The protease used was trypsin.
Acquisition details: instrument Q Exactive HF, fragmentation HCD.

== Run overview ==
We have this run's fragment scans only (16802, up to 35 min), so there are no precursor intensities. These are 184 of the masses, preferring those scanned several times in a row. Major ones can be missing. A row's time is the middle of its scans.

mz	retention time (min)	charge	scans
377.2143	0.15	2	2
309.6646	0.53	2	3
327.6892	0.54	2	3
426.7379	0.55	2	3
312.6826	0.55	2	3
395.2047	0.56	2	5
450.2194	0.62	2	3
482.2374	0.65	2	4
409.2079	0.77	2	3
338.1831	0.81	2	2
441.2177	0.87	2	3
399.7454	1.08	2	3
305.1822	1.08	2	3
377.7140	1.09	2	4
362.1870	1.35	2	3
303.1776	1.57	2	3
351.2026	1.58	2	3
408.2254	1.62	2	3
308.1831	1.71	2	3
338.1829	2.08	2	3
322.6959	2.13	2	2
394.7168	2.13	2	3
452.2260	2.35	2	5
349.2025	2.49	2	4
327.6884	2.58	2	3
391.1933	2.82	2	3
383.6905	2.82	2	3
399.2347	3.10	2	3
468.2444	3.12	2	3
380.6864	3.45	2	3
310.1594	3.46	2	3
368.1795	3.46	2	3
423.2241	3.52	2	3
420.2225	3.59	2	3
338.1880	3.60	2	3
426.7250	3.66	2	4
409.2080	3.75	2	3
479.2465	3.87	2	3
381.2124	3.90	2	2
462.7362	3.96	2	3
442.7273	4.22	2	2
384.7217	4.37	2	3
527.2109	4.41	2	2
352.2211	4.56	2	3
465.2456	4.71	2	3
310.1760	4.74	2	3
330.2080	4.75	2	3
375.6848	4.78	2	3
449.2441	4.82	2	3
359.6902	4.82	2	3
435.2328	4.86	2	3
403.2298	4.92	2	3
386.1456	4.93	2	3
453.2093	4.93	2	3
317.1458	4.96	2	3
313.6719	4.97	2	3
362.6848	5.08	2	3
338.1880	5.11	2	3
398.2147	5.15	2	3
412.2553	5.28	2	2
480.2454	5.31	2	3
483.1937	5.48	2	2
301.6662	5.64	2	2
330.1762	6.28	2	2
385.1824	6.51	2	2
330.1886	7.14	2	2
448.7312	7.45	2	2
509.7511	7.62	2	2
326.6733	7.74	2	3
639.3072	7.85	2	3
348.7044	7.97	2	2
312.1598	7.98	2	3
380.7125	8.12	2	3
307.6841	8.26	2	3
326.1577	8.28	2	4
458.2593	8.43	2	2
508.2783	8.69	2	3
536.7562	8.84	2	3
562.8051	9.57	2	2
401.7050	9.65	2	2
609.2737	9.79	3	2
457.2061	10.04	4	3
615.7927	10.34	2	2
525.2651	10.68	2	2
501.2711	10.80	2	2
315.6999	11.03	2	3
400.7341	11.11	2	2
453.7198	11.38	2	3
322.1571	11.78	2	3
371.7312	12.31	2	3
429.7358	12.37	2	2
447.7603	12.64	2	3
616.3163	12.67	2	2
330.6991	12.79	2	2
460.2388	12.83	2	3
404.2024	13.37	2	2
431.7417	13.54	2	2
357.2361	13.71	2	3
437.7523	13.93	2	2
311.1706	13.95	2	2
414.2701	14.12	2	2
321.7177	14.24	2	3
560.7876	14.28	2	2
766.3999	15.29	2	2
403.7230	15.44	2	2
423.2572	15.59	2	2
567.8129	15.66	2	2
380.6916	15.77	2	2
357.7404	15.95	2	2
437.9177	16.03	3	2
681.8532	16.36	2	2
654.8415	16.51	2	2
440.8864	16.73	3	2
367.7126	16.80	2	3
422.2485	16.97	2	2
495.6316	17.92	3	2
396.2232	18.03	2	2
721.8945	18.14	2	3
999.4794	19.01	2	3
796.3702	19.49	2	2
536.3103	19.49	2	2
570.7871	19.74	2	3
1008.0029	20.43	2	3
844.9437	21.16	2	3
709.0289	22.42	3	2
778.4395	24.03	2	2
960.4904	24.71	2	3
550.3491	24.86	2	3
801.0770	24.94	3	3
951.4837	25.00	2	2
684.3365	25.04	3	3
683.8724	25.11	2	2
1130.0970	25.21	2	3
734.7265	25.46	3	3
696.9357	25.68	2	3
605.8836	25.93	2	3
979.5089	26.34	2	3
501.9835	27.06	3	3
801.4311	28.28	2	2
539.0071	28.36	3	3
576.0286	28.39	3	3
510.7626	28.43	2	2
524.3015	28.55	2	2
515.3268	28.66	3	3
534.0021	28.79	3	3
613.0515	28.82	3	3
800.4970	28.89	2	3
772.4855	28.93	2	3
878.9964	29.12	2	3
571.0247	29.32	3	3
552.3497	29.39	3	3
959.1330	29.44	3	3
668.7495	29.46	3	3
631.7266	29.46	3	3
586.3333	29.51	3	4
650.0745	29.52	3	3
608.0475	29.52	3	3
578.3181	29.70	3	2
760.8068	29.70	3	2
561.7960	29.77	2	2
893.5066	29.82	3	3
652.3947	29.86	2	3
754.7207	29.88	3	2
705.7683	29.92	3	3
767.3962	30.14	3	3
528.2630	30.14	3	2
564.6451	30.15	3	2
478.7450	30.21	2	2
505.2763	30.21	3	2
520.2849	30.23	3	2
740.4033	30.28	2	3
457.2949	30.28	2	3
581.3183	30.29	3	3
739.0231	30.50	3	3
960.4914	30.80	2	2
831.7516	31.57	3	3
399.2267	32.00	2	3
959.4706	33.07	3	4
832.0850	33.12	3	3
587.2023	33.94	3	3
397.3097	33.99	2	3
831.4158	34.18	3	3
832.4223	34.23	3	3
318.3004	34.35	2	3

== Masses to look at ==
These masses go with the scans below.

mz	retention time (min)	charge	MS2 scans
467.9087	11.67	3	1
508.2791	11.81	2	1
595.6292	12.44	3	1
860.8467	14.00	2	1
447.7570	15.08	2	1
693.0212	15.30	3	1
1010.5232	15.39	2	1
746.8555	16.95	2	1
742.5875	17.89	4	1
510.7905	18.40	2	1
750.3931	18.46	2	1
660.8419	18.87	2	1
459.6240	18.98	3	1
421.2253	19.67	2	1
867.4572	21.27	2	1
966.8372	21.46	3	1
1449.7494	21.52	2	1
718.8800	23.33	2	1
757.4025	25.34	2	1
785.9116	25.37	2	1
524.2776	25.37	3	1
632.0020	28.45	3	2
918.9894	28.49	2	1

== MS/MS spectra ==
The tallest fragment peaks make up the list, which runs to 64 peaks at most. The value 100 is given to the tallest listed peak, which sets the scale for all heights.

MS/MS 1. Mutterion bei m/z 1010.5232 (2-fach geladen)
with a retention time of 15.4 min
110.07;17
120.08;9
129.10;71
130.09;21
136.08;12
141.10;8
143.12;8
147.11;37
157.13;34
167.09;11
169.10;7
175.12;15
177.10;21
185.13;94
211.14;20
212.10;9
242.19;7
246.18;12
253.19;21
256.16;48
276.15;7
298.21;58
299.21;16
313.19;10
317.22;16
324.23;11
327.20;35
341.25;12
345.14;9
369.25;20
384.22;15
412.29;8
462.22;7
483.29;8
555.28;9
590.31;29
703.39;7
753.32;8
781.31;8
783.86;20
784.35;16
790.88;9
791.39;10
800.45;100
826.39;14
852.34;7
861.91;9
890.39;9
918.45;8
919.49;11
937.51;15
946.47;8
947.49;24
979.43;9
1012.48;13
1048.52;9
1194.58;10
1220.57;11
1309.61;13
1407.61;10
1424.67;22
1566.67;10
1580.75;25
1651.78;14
Best match: LALAAGVDDEQHPIGTDAVK
Reliability: very high
Alternative assignments: nothing close
Identified fragments:
110.07 immonium H
129.10 y1-18
130.09 y1-17
147.11 y1
157.13 a2
185.13 b2
211.14 internal PI
246.18 y2
256.16 internal ALA
298.21 b3
313.19 internal LAAG
317.22 y3
327.20 internal ALAA
341.25 a4
345.14 internal GTDA
369.25 b4
555.28 internal PIGTDA
590.31 y6
703.39 y7
790.88 y15(2+)
791.39 y15(2+) M+1
800.45 y8
826.39 y16(2+)
861.91 y17(2+)
918.45 y18(2+)
919.49 y9-18
937.51 y9
1424.67 y13
1580.75 y15
1651.78 y16

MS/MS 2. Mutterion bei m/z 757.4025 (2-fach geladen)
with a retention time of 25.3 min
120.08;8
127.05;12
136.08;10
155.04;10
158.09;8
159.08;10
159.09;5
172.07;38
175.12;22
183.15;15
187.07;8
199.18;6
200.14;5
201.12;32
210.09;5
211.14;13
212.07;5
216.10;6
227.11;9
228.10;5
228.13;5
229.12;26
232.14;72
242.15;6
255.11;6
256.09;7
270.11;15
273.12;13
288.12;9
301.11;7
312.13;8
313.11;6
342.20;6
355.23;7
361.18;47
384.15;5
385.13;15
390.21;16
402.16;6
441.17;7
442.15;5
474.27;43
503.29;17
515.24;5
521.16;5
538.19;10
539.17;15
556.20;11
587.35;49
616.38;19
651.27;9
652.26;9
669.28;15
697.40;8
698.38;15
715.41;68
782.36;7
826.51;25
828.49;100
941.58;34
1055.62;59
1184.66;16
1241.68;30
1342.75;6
Best match: GNTGENLLQLLEGR
Reliability: very high
Alternative assignments: nothing close
Identified fragments:
155.04 b2-17
158.09 y1-17
159.08 internal TG
172.07 b2
175.12 y1
187.07 internal GE
200.14 internal NL-28
216.10 internal NT
228.13 internal NL
232.14 y2
242.15 internal LQ
255.11 b3-18
256.09 b3-17
270.11 internal TGE-18
273.12 b3
288.12 internal TGE
301.11 internal GEN
312.13 b4-18
313.11 b4-17
355.23 internal LLQ
361.18 y3
402.16 internal NTGE
441.17 b5-18
474.27 y4
556.20 b6-17
587.35 y5
669.28 b7-17
697.40 y6-18
698.38 y6-17
715.41 y6
782.36 b8-17
828.49 y7
941.58 y8
1055.62 y9
1184.66 y10
1241.68 y11
Probably mixed in: DLLSTYDFPGDDTPIIIGSAR, charge 3, m/z 756.05; its peaks: b2 229.12, b3 342.20, y4 390.21, y5 503.29, y6 616.38, y8 826.51

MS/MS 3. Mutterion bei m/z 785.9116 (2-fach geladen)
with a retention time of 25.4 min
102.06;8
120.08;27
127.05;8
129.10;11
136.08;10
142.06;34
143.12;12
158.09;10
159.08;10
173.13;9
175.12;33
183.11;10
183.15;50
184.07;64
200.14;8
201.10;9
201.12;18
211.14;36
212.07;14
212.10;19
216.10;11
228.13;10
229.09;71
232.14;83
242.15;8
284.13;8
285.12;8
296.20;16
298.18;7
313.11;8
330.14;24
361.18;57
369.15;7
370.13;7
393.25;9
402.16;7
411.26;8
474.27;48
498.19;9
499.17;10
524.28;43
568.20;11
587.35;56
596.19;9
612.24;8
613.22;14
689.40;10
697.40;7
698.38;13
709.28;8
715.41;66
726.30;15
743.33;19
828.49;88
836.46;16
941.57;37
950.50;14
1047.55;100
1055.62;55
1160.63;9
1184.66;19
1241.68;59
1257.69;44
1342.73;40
Best match: no confident match

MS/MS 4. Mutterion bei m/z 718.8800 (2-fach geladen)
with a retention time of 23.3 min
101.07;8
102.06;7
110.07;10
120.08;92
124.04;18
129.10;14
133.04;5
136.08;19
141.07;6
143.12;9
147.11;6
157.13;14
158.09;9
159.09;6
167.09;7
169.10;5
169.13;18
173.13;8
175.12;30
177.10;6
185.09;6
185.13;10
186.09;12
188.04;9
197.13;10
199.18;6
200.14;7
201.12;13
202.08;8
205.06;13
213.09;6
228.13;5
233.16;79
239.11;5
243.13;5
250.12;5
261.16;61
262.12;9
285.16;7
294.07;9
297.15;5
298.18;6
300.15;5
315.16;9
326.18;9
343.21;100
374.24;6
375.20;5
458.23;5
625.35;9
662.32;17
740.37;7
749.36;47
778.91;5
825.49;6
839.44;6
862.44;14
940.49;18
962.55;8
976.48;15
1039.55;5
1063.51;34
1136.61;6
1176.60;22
Best match: FLLSNLSGFDPAR
Reliability: very high
Alternative assignments: nothing close
Identified fragments:
120.08 immonium F
158.09 y1-17
169.10 internal PA
173.13 internal LS-28
175.12 y1
185.09 internal DP-28
200.14 internal NL-28
201.12 internal LS
202.08 internal SN
213.09 internal DP
228.13 internal NL
233.16 a2
261.16 b2
297.15 internal LSN-18
315.16 internal LSN
326.18 y3-17
343.21 y3
374.24 b3
458.23 y4
662.32 y6
749.36 y7
862.44 y8
976.48 y9
1063.51 y10
1176.60 y11

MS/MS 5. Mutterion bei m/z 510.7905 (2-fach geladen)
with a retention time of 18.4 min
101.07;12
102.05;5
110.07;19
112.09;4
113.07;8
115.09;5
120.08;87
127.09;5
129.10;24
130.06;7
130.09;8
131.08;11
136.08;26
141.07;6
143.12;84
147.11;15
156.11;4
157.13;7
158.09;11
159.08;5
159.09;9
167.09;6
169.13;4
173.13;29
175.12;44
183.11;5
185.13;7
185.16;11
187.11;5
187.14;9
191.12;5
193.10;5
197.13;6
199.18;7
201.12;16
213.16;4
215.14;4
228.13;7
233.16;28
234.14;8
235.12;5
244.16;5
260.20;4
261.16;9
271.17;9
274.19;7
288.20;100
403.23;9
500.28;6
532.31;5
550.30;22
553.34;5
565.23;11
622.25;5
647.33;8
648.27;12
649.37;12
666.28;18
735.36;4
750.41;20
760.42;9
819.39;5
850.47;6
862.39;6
Best match: FLLDANLSK
Reliability: moderate
Alternative assignments: nothing close
Identified fragments:
120.08 immonium F
129.10 y1-18
130.09 y1-17
147.11 y1
233.16 a2
234.14 y2
261.16 b2
532.31 y5
647.33 y6
760.42 y7

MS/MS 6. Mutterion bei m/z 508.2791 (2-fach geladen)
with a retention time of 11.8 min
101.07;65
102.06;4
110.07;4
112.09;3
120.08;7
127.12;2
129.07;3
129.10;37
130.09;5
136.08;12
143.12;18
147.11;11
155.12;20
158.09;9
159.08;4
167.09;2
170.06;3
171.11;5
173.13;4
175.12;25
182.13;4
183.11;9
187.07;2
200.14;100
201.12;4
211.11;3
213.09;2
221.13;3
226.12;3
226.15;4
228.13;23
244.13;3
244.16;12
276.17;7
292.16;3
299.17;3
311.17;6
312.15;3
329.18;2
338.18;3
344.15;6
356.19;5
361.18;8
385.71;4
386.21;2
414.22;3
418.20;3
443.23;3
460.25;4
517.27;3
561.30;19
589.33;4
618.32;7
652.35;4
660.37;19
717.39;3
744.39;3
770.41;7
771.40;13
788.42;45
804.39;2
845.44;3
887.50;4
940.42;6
Best match: (cam)-AVQVTVGER
Reliability: moderate
Alternative assignments: nothing close
Identified fragments:
101.07 a1
102.06 immonium E
112.09 immonium R-17
129.07 b1
158.09 y1-17
159.08 internal GE-28
173.13 internal VT-28
175.12 y1
183.11 internal VT-18
187.07 internal GE
200.14 a2
201.12 internal VT
228.13 b2
311.17 internal QVT-18
329.18 internal QVT
338.18 b3-18
344.15 y3-17
356.19 b3
361.18 y3
385.71 y7-18(2+)
386.21 y7-17(2+)
443.23 y4-17
460.25 y4
561.30 y5
660.37 y6
770.41 y7-18
771.40 y7-17
788.42 y7
887.50 y8

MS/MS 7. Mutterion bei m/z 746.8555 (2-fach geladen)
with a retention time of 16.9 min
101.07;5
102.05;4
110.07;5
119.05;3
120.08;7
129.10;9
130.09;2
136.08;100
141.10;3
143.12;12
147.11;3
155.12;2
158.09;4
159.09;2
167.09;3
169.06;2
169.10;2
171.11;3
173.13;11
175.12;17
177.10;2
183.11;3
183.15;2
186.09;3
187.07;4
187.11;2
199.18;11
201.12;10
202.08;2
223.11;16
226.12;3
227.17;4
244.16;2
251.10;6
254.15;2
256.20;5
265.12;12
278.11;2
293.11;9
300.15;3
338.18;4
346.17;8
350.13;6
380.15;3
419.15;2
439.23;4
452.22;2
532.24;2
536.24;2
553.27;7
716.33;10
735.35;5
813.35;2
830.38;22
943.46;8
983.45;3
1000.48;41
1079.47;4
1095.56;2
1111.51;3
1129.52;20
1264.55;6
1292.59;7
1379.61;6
Best match: LSYEGLNYNTYR
Reliability: very high
Alternative assignments: nothing close
Identified fragments:
102.05 immonium E
136.08 immonium Y
143.12 internal GL-28
158.09 y1-17
169.06 internal EG-18
171.11 internal GL
173.13 a2
175.12 y1
183.11 b2-18
187.07 internal EG
201.12 b2
223.11 internal SY-28
251.10 internal SY
265.12 internal TY
278.11 internal NY
293.11 internal YE
300.15 internal EGL
338.18 y2
346.17 b3-18
350.13 internal YEG
380.15 internal SYE
439.23 y3
532.24 b5-18
536.24 y4-17
553.27 y4
716.33 y5
813.35 y6-17
830.38 y6
943.46 y7
983.45 y8-17
1000.48 y8
1111.51 y9-18
1129.52 y9
1292.59 y10
1379.61 y11

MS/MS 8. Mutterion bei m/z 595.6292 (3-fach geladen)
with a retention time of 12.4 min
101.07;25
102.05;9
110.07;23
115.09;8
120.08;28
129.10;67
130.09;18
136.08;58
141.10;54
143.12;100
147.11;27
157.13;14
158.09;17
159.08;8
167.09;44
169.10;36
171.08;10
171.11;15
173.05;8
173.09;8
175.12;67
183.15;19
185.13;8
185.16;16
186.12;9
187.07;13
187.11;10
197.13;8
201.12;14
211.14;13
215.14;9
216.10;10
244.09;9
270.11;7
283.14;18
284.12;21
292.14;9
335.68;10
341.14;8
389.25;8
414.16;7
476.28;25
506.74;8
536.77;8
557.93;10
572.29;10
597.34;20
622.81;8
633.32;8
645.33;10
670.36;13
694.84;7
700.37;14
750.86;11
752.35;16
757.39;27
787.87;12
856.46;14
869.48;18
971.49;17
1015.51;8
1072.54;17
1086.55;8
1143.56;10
Best match: LPADGSTATDVSH(cam)STIR
Reliability: high
Alternative assignments: nothing close
Identified fragments:
110.07 immonium H
158.09 y1-17
175.12 y1
183.15 a2
186.12 y3-18(2+)
211.14 b2
244.09 internal ADG
284.12 internal PAD
335.68 y5(2+)
341.14 internal PADG
389.25 y3
476.28 y4
536.77 y9(2+)
557.93 y16(3+)
572.29 y10(2+)
622.81 y11(2+)
670.36 y5
694.84 y13(2+)
752.35 y14(2+)
757.39 y6
787.87 y15(2+)
856.46 y7
971.49 y8
1072.54 y9
1143.56 y10

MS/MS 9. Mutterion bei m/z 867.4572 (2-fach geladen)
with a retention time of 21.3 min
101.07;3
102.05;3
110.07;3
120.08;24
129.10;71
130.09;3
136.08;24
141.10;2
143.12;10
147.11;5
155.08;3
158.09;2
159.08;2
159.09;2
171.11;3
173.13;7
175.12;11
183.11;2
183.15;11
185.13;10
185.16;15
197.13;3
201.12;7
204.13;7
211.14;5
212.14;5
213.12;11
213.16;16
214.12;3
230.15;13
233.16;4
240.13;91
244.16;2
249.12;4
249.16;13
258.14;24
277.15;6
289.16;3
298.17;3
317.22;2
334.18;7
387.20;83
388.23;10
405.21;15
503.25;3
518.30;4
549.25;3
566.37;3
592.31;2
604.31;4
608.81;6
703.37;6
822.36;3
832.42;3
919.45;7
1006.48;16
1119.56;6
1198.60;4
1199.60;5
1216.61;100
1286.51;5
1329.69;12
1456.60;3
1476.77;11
Best match: (cam)-VTFLPISSEVTDVNR
Reliability: moderate
Alternative assignments: nothing close
Identified fragments:
102.05 immonium E
120.08 immonium F
129.10 a1
158.09 y1-17
173.13 internal IS-28
175.12 y1
183.11 internal IS-18
183.15 internal LP-28
201.12 internal IS
211.14 internal LP
214.12 internal VN
230.15 a2
240.13 b2-18
249.12 internal TF
258.14 b2
289.16 y2
298.17 internal PIS
387.20 b3-18
388.23 y3
405.21 b3
503.25 y4
518.30 b4
604.31 y5
608.81 y11(2+)
703.37 y6
832.42 y7
919.45 y8
1006.48 y9
1119.56 y10
1198.60 y11-18
1199.60 y11-17
1216.61 y11
1329.69 y12
1476.77 y13

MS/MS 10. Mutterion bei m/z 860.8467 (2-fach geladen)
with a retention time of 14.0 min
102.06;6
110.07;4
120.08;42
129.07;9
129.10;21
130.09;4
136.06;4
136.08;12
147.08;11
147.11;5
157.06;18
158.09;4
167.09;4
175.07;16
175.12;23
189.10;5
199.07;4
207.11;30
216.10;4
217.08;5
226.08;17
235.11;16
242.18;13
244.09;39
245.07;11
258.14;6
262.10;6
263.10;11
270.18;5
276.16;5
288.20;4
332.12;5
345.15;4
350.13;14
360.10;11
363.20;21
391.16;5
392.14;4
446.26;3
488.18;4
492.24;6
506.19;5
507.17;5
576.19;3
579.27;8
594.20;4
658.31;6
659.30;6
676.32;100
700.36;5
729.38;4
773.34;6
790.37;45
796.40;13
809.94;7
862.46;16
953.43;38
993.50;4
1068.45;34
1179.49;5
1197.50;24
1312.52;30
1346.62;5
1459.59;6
Best match: SSSFDEDYNPSESTR
Reliability: very high
Alternative assignments: nothing close
Identified fragments:
102.06 immonium E
120.08 immonium F
136.08 immonium Y
147.08 a2
157.06 b2-18
158.09 y1-17
175.07 b2
175.12 y1
199.07 internal SE-18
207.11 internal SF-28
217.08 internal SE
235.11 internal SF
244.09 b3-18
245.07 internal DE
262.10 b3
263.10 internal FD
276.16 y2
332.12 internal SFD-18
350.13 internal SFD
360.10 internal DED
363.20 y3
391.16 b4-18
392.14 internal FDE
492.24 y4
506.19 b5-18
507.17 internal FDED
579.27 y5
658.31 y6-18
659.30 y6-17
676.32 y6
773.34 y7-17
790.37 y7
953.43 y8
1068.45 y9
1179.49 y10-18
1197.50 y10
1312.52 y11
1459.59 y12

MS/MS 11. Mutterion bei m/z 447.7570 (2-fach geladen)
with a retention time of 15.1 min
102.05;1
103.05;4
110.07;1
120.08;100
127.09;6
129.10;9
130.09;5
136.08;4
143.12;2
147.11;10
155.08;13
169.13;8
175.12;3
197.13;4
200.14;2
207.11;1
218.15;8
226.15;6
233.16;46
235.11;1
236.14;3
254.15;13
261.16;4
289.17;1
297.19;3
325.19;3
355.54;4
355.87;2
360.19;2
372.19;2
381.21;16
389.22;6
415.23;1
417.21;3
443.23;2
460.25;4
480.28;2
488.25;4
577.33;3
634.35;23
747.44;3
Best match: FIGPVYAK
Reliability: very high
Alternative assignments: nothing close
Identified fragments:
120.08 immonium F
127.09 internal GP-28
129.10 y1-18
130.09 y1-17
136.08 immonium Y
147.11 y1
155.08 internal GP
169.13 internal PV-28
197.13 internal PV
200.14 y2-18
207.11 internal YA-28
218.15 y2
233.16 a2
235.11 internal YA
254.15 internal GPV
261.16 b2
289.17 y5(2+)
360.19 internal PVY
381.21 y3
415.23 b4
417.21 internal GPVY
480.28 y4
577.33 y5
634.35 y6
747.44 y7

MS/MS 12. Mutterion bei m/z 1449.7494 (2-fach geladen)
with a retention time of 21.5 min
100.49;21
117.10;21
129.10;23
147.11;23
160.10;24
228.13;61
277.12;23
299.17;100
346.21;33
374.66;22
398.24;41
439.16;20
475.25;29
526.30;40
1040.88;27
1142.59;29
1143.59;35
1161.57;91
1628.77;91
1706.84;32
Best match: VQAVQQFGGNIKPEQLPAELFEEQAK
Reliability: high
Alternative assignments: nothing close
Identified fragments:
129.10 y1-18
147.11 y1
228.13 b2
277.12 internal FE
299.17 b3
346.21 y3
398.24 b4
475.25 y4
526.30 b5
1142.59 b11
1143.59 b11 M+1
1161.57 y10

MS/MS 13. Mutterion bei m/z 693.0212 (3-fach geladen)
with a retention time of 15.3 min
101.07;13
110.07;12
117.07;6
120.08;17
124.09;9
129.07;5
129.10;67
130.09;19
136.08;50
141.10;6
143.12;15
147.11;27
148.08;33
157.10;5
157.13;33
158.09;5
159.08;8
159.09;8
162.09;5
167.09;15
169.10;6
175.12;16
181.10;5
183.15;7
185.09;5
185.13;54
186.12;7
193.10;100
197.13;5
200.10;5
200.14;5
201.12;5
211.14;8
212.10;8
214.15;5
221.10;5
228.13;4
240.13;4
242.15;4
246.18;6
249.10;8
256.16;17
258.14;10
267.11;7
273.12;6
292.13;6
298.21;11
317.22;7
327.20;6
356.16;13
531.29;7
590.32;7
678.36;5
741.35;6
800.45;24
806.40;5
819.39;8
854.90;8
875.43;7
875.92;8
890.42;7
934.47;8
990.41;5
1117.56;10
Against scan 1, the neutral mass is about 57.01 Da heavier. Shared peaks include scan 1's b2, b3, y1, y2, y3, y6 and y8. Shifted by that mass, divided by the ion's charge: that scan's y15(2+) to 819.39, y16(2+) to 854.90, y17(2+) to 890.42.
Best match: LALAAGVDDEQH(cam)PIGTDAVK
Reliability: low
Alternative assignments: LALAAGVDDE(cam)QHPIGTDAVK [very low]
Positional isomers that this scan does not fully resolve.
Identified fragments for the leading candidate:
101.07 immonium Q
110.07 immonium H
129.10 y1-18
130.09 y1-17
147.11 y1
157.13 a2
185.13 b2
200.10 internal AAG
228.13 internal AGV
246.18 y2
256.16 internal ALA
258.14 y5-18(2+)
298.21 b3
317.22 y3
327.20 internal ALAA
590.32 y6
741.35 y13(2+)
800.45 y8
819.39 y15(2+)
854.90 y16(2+)
890.42 y17(2+)

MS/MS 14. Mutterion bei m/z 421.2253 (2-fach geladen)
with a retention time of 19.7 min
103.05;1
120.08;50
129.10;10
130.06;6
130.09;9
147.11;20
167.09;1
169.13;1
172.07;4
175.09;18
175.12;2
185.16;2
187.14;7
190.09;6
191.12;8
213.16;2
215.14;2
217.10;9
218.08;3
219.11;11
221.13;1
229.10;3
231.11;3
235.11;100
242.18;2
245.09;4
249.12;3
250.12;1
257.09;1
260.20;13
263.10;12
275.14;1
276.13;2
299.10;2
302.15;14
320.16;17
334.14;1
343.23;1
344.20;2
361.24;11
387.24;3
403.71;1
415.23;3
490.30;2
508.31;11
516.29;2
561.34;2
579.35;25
Best match: DFAFTIK
Reliability: very high
Alternative assignments: nothing close
Identified fragments:
120.08 immonium F
129.10 y1-18
130.09 y1-17
147.11 y1
187.14 internal TI-28
191.12 internal FA-28
215.14 internal TI
219.11 internal FA
221.13 internal FT-28
231.11 internal FT-18
235.11 a2
242.18 y2-18
245.09 b2-18
249.12 internal FT
260.20 y2
263.10 b2
302.15 internal AFT-18
320.16 internal AFT
334.14 b3
343.23 y3-18
361.24 y3
490.30 y4-18
508.31 y4
561.34 y5-18
579.35 y5

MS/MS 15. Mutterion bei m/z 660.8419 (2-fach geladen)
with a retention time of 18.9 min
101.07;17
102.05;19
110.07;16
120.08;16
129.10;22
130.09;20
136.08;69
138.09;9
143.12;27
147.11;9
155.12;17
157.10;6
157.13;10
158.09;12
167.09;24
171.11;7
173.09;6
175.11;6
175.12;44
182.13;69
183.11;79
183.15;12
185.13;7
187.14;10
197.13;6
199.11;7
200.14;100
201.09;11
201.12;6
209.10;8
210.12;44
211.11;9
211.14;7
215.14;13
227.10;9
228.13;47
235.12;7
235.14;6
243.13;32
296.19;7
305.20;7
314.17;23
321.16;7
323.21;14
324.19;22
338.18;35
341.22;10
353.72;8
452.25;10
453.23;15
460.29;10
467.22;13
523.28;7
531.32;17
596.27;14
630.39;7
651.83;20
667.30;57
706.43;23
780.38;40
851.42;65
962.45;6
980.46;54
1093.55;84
Best match: QVLEAIAEEYR
Reliability: very high
Alternative assignments: nothing close
Identified fragments:
101.07 a1
102.05 immonium E
136.08 immonium Y
157.13 internal AI-28
158.09 y1-17
173.09 internal EA-28
175.12 y1
185.13 internal AI
200.14 a2
201.09 internal EA
210.12 b2-18
211.11 b2-17
215.14 internal LE-28
228.13 b2
243.13 internal LE
314.17 internal LEA
321.16 y2-17
323.21 b3-18
324.19 b3-17
338.18 y2
341.22 b3
452.25 b4-18
453.23 b4-17
467.22 y3
523.28 b5-18
596.27 y4
651.83 parent-18(2+)
667.30 y5
780.38 y6
851.42 y7
962.45 y8-18
980.46 y8
1093.55 y9

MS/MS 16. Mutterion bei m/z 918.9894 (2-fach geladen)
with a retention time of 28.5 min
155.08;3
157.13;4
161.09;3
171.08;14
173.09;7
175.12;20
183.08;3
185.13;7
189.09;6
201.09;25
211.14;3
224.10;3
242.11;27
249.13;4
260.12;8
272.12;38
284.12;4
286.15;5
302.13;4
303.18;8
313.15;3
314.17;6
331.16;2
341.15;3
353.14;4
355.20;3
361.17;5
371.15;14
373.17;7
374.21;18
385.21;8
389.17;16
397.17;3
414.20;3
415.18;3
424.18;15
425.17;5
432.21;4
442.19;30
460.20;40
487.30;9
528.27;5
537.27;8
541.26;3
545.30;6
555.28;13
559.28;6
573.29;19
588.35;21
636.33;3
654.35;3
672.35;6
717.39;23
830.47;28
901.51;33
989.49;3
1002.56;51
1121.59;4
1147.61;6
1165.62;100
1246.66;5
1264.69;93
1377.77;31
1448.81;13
Best match: STAEAIVYTALETLAQR
Reliability: very high
Alternative assignments: nothing close
Identified fragments:
155.08 internal TA-18
157.13 internal AI-28
161.09 a2
171.08 b2-18
173.09 internal TA
175.12 y1
183.08 internal AE-18
185.13 internal AI
189.09 b2
201.09 internal AE
242.11 b3-18
260.12 b3
272.12 internal AEA
284.12 internal TAE-18
286.15 y2-17
302.13 internal TAE
303.18 y2
314.17 internal EAI
361.17 a4
371.15 b4-18
373.17 internal TAEA
374.21 y3
385.21 internal AEAI
389.17 b4
432.21 a5
442.19 b5-18
460.20 b5
487.30 y4
545.30 a6
555.28 b6-18
573.29 b6
588.35 y5
654.35 b7-18
672.35 b7
717.39 y6
830.47 y7
901.51 y8
989.49 b10-18
1002.56 y9
1147.61 y10-18
1165.62 y10
1264.69 y11
1377.77 y12
1448.81 y13

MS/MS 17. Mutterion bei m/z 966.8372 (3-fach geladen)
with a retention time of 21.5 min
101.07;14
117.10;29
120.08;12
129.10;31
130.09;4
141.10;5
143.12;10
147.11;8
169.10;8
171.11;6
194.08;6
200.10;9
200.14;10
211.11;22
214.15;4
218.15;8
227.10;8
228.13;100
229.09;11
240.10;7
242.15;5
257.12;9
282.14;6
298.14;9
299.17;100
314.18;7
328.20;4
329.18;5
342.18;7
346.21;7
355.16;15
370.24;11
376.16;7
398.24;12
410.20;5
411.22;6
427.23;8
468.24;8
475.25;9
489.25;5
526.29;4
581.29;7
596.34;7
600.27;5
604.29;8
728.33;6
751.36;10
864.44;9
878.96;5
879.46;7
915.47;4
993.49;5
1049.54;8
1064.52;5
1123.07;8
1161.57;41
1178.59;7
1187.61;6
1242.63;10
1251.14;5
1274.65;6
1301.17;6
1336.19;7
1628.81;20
Same neutral mass as scan 12, in a different charge state and at about the same time. Shared peaks include that scan's b2, b3, b4, b5, y1, y3, y4 and y10.
Best match: VQAVQQFGGNIKPEQLPAELFEEQAK
Reliability: very high
Alternative assignments: nothing close
Identified fragments:
101.07 immonium Q
120.08 immonium F
129.10 y1-18
130.09 y1-17
141.10 internal PA-28
143.12 internal AV-28
147.11 y1
169.10 internal PA
171.11 internal AV
200.10 internal QA
200.14 a2
211.11 b2-17
214.15 internal QL-28
218.15 y2
227.10 internal PE
228.13 b2
229.09 internal GGN
242.15 internal QL
257.12 internal QQ
282.14 b3-17
298.14 internal PAE
299.17 b3
328.20 y3-18
329.18 y3-17
342.18 internal GGNI
346.21 y3
355.16 internal PEQ
370.24 a4
376.16 internal FGGN
398.24 b4
411.22 internal LPAE
427.23 internal QAVQ
468.24 internal PEQL
475.25 y4
526.29 b5
581.29 y10(2+)
604.29 y5
751.36 y6
864.44 y7
878.96 y15(2+)
879.46 y15(2+) M+1
915.47 b9
993.49 y8
1049.54 y19(2+)
1064.52 y9
1123.07 y20(2+)
1161.57 y10
1178.59 y21-17(2+)
1242.63 y22-17(2+)
1251.14 y22(2+)
1274.65 y11
1336.19 y24(2+)
1628.81 y14

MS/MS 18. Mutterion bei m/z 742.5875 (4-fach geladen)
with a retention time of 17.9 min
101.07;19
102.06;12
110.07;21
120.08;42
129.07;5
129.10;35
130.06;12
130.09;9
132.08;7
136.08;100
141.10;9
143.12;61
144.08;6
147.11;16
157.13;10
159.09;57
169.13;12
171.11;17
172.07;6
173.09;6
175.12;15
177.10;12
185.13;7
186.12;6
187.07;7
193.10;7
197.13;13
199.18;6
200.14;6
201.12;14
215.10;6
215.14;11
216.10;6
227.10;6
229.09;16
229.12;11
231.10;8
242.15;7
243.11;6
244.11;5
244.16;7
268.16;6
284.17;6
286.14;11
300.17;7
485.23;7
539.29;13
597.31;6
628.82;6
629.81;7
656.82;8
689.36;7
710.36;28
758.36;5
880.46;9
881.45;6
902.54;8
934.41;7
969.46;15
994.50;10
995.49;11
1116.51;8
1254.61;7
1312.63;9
Best match: unknown

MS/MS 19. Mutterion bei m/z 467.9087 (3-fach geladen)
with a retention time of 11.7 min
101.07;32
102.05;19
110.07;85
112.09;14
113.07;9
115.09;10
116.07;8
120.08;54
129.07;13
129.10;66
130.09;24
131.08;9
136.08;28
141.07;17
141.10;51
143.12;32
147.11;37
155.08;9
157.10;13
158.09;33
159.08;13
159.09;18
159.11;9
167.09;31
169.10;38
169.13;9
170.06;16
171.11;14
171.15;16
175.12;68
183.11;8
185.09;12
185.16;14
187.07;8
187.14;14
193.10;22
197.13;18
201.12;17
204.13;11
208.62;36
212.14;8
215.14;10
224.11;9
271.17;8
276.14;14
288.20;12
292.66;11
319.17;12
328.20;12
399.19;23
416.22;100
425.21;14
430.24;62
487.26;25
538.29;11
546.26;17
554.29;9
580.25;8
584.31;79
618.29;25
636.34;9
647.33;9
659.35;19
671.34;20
Best match: M(ox)KLNDLSPAPGSR
Reliability: very high
Alternative assignments: nothing close
Identified fragments:
112.09 immonium R-17
158.09 y1-17
175.12 y1
208.62 y4(2+)
212.14 b2-64
276.14 b2
292.66 y6(2+)
319.17 y3
399.19 y4-17
416.22 y4
487.26 y5
554.29 b5-64
584.31 y6
618.29 b5
671.34 y7

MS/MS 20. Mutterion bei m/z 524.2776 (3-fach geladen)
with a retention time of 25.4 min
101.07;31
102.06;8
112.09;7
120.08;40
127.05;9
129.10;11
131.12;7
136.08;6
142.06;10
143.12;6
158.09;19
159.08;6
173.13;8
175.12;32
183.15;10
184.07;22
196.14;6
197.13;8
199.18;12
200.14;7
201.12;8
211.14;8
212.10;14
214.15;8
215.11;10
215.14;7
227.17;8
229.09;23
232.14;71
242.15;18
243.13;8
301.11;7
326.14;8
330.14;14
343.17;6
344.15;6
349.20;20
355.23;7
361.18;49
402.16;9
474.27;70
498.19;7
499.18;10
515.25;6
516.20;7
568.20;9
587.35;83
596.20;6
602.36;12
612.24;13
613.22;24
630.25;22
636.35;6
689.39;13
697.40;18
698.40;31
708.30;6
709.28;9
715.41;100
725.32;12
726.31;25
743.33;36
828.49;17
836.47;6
Against scan 2, this peptide measures about 57.02 Da heavier. Shared peaks include scan 2's y1, y2, y3, y4, y5, y6 and y7. Shifted by that mass: scan 2's b2 to 229.09, b3 to 330.14.
Best match: (cam)-GNTGENLLQLLEGR
Reliability: moderate
Alternative assignments: nothing close
Identified fragments:
101.07 immonium Q
102.06 immonium E
112.09 immonium R-17
158.09 y1-17
159.08 internal TG
175.12 y1
199.18 internal LL-28
214.15 internal LQ-28
215.11 y2-17
215.14 internal LE-28
227.17 internal LL
229.09 b2
232.14 y2
242.15 internal LQ
243.13 internal LE
301.11 internal GEN
330.14 b3
343.17 y3-18
344.15 y3-17
349.20 y6-18(2+)
355.23 internal LLQ
361.18 y3
402.16 internal NTGE
474.27 y4
498.19 b5-18
499.18 b5-17
587.35 y5
612.24 b6-18
613.22 b6-17
630.25 b6
697.40 y6-18
715.41 y6
725.32 b7-18
726.31 b7-17
743.33 b7
828.49 y7

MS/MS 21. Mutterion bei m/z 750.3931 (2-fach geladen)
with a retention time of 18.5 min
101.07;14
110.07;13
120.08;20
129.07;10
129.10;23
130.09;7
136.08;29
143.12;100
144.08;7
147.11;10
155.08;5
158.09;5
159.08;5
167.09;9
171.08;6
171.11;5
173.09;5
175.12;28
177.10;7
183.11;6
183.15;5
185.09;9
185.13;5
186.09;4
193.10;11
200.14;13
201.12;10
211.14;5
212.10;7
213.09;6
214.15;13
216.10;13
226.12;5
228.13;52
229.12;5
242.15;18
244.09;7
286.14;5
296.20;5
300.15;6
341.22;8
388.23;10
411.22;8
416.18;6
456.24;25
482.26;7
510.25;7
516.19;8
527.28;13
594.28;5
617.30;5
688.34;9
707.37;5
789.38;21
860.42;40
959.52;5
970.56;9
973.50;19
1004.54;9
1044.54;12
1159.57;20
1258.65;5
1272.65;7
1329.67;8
Best match: (cam)-LGLDALATANDVNR
Reliability: high
Alternative assignments: nothing close
Identified fragments:
143.12 a1
155.08 internal AT-18
158.09 y1-17
171.11 b1
173.09 internal AT
175.12 y1
185.13 internal AL
186.09 internal AN
200.14 a2
201.12 internal LD-28
228.13 b2
229.12 internal LD
286.14 internal GLD
300.15 internal LDA
341.22 b3
388.23 y3
456.24 b4
527.28 b5
617.30 y5
688.34 y6
789.38 y7
860.42 y8
973.50 y9
1044.54 y10
1159.57 y11
1272.65 y12
1329.67 y13

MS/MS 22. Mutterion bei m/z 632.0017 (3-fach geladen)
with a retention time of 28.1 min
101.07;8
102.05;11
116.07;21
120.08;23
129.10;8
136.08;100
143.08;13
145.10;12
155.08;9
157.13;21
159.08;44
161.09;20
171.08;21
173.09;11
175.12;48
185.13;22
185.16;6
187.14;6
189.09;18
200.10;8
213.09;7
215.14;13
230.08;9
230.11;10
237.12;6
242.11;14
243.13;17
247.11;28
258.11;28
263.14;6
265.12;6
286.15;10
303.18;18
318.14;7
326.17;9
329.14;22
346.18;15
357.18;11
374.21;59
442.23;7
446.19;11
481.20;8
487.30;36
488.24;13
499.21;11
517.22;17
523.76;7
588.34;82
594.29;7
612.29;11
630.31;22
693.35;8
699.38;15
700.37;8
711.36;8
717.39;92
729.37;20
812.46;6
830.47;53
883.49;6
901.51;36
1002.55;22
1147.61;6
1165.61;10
Compared with scan 16, the neutral mass is about 57.02 Da heavier. The peaks in common include scan 16's y3, y4, y5, y6, y7, y8, y9 and y10. Moved by the same mass: scan 16's b4 to 446.19, b5 to 517.22, b6 to 630.31, b7 to 729.37.
Best match: STAE(cam)AIVYTALETLAQR
Reliability: moderate
Alternative assignments: nothing close
Identified fragments:
101.07 immonium Q
102.05 immonium E
136.08 immonium Y
145.10 internal TA-28
155.08 internal TA-18
157.13 internal AI-28
161.09 a2
171.08 b2-18
173.09 internal TA
175.12 y1
185.13 internal AI
187.14 internal TL-28
189.09 b2
200.10 internal AQ
215.14 internal TL
230.11 internal AE(cam)-28
237.12 internal YT-28
242.11 b3-18
243.13 internal LE
247.11 internal YT-18
258.11 internal AE(cam)
263.14 internal VY
265.12 internal YT
286.15 y2-17
303.18 y2
329.14 internal AE(cam)A
357.18 y3-17
374.21 y3
442.23 internal AE(cam)AI
446.19 b4
487.30 y4
499.21 b5-18
517.22 b5
588.34 y5
612.29 b6-18
630.31 b6
699.38 y6-18
711.36 b7-18
717.39 y6
729.37 b7
812.46 y7-18
830.47 y7
883.49 y8-18
901.51 y8
1002.55 y9
1147.61 y10-18
1165.61 y10

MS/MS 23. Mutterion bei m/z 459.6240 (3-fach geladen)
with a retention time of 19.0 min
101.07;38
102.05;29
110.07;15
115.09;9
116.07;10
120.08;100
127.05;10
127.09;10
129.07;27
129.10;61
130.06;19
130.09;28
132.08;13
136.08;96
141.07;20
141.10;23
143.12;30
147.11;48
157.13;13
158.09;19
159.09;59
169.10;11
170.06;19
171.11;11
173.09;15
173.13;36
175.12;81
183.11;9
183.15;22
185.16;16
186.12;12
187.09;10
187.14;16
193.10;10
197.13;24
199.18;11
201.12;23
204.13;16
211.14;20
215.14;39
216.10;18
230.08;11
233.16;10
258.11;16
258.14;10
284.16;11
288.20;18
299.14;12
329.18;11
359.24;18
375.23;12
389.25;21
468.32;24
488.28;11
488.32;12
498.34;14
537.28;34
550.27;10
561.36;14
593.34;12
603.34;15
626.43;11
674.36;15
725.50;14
Best match: GAELAPLVKPLLR
Reliability: very high
Alternative assignments: nothing close
Identified fragments:
101.07 a2
102.05 immonium E
129.07 b2
158.09 y1-17
175.12 y1
258.11 b3
288.20 y2
468.32 y8(2+)
498.34 y4
626.43 y5
725.50 y6

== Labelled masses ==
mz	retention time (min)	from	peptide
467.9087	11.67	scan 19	M(ox)KLNDLSPAPGSR
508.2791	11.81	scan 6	(cam)-AVQVTVGER (uncertain)
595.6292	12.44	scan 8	LPADGSTATDVSH(cam)STIR
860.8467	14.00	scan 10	SSSFDEDYNPSESTR
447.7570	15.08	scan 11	FIGPVYAK
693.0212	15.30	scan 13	LALAAGVDDEQH(cam)PIGTDAVK (uncertain)
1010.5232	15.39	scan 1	LALAAGVDDEQHPIGTDAVK
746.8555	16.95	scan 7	LSYEGLNYNTYR
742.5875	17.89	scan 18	unassigned
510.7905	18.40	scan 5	FLLDANLSK (uncertain)
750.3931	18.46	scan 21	(cam)-LGLDALATANDVNR
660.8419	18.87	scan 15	QVLEAIAEEYR
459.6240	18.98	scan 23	GAELAPLVKPLLR
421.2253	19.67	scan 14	DFAFTIK
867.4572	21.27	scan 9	(cam)-VTFLPISSEVTDVNR (uncertain)
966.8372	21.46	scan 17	VQAVQQFGGNIKPEQLPAELFEEQAK
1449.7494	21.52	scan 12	VQAVQQFGGNIKPEQLPAELFEEQAK
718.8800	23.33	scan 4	FLLSNLSGFDPAR
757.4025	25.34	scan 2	GNTGENLLQLLEGR
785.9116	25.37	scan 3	unassigned
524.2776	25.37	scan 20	(cam)-GNTGENLLQLLEGR (uncertain)
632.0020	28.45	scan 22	STAE(cam)AIVYTALETLAQR (uncertain)
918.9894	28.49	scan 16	STAEAIVYTALETLAQR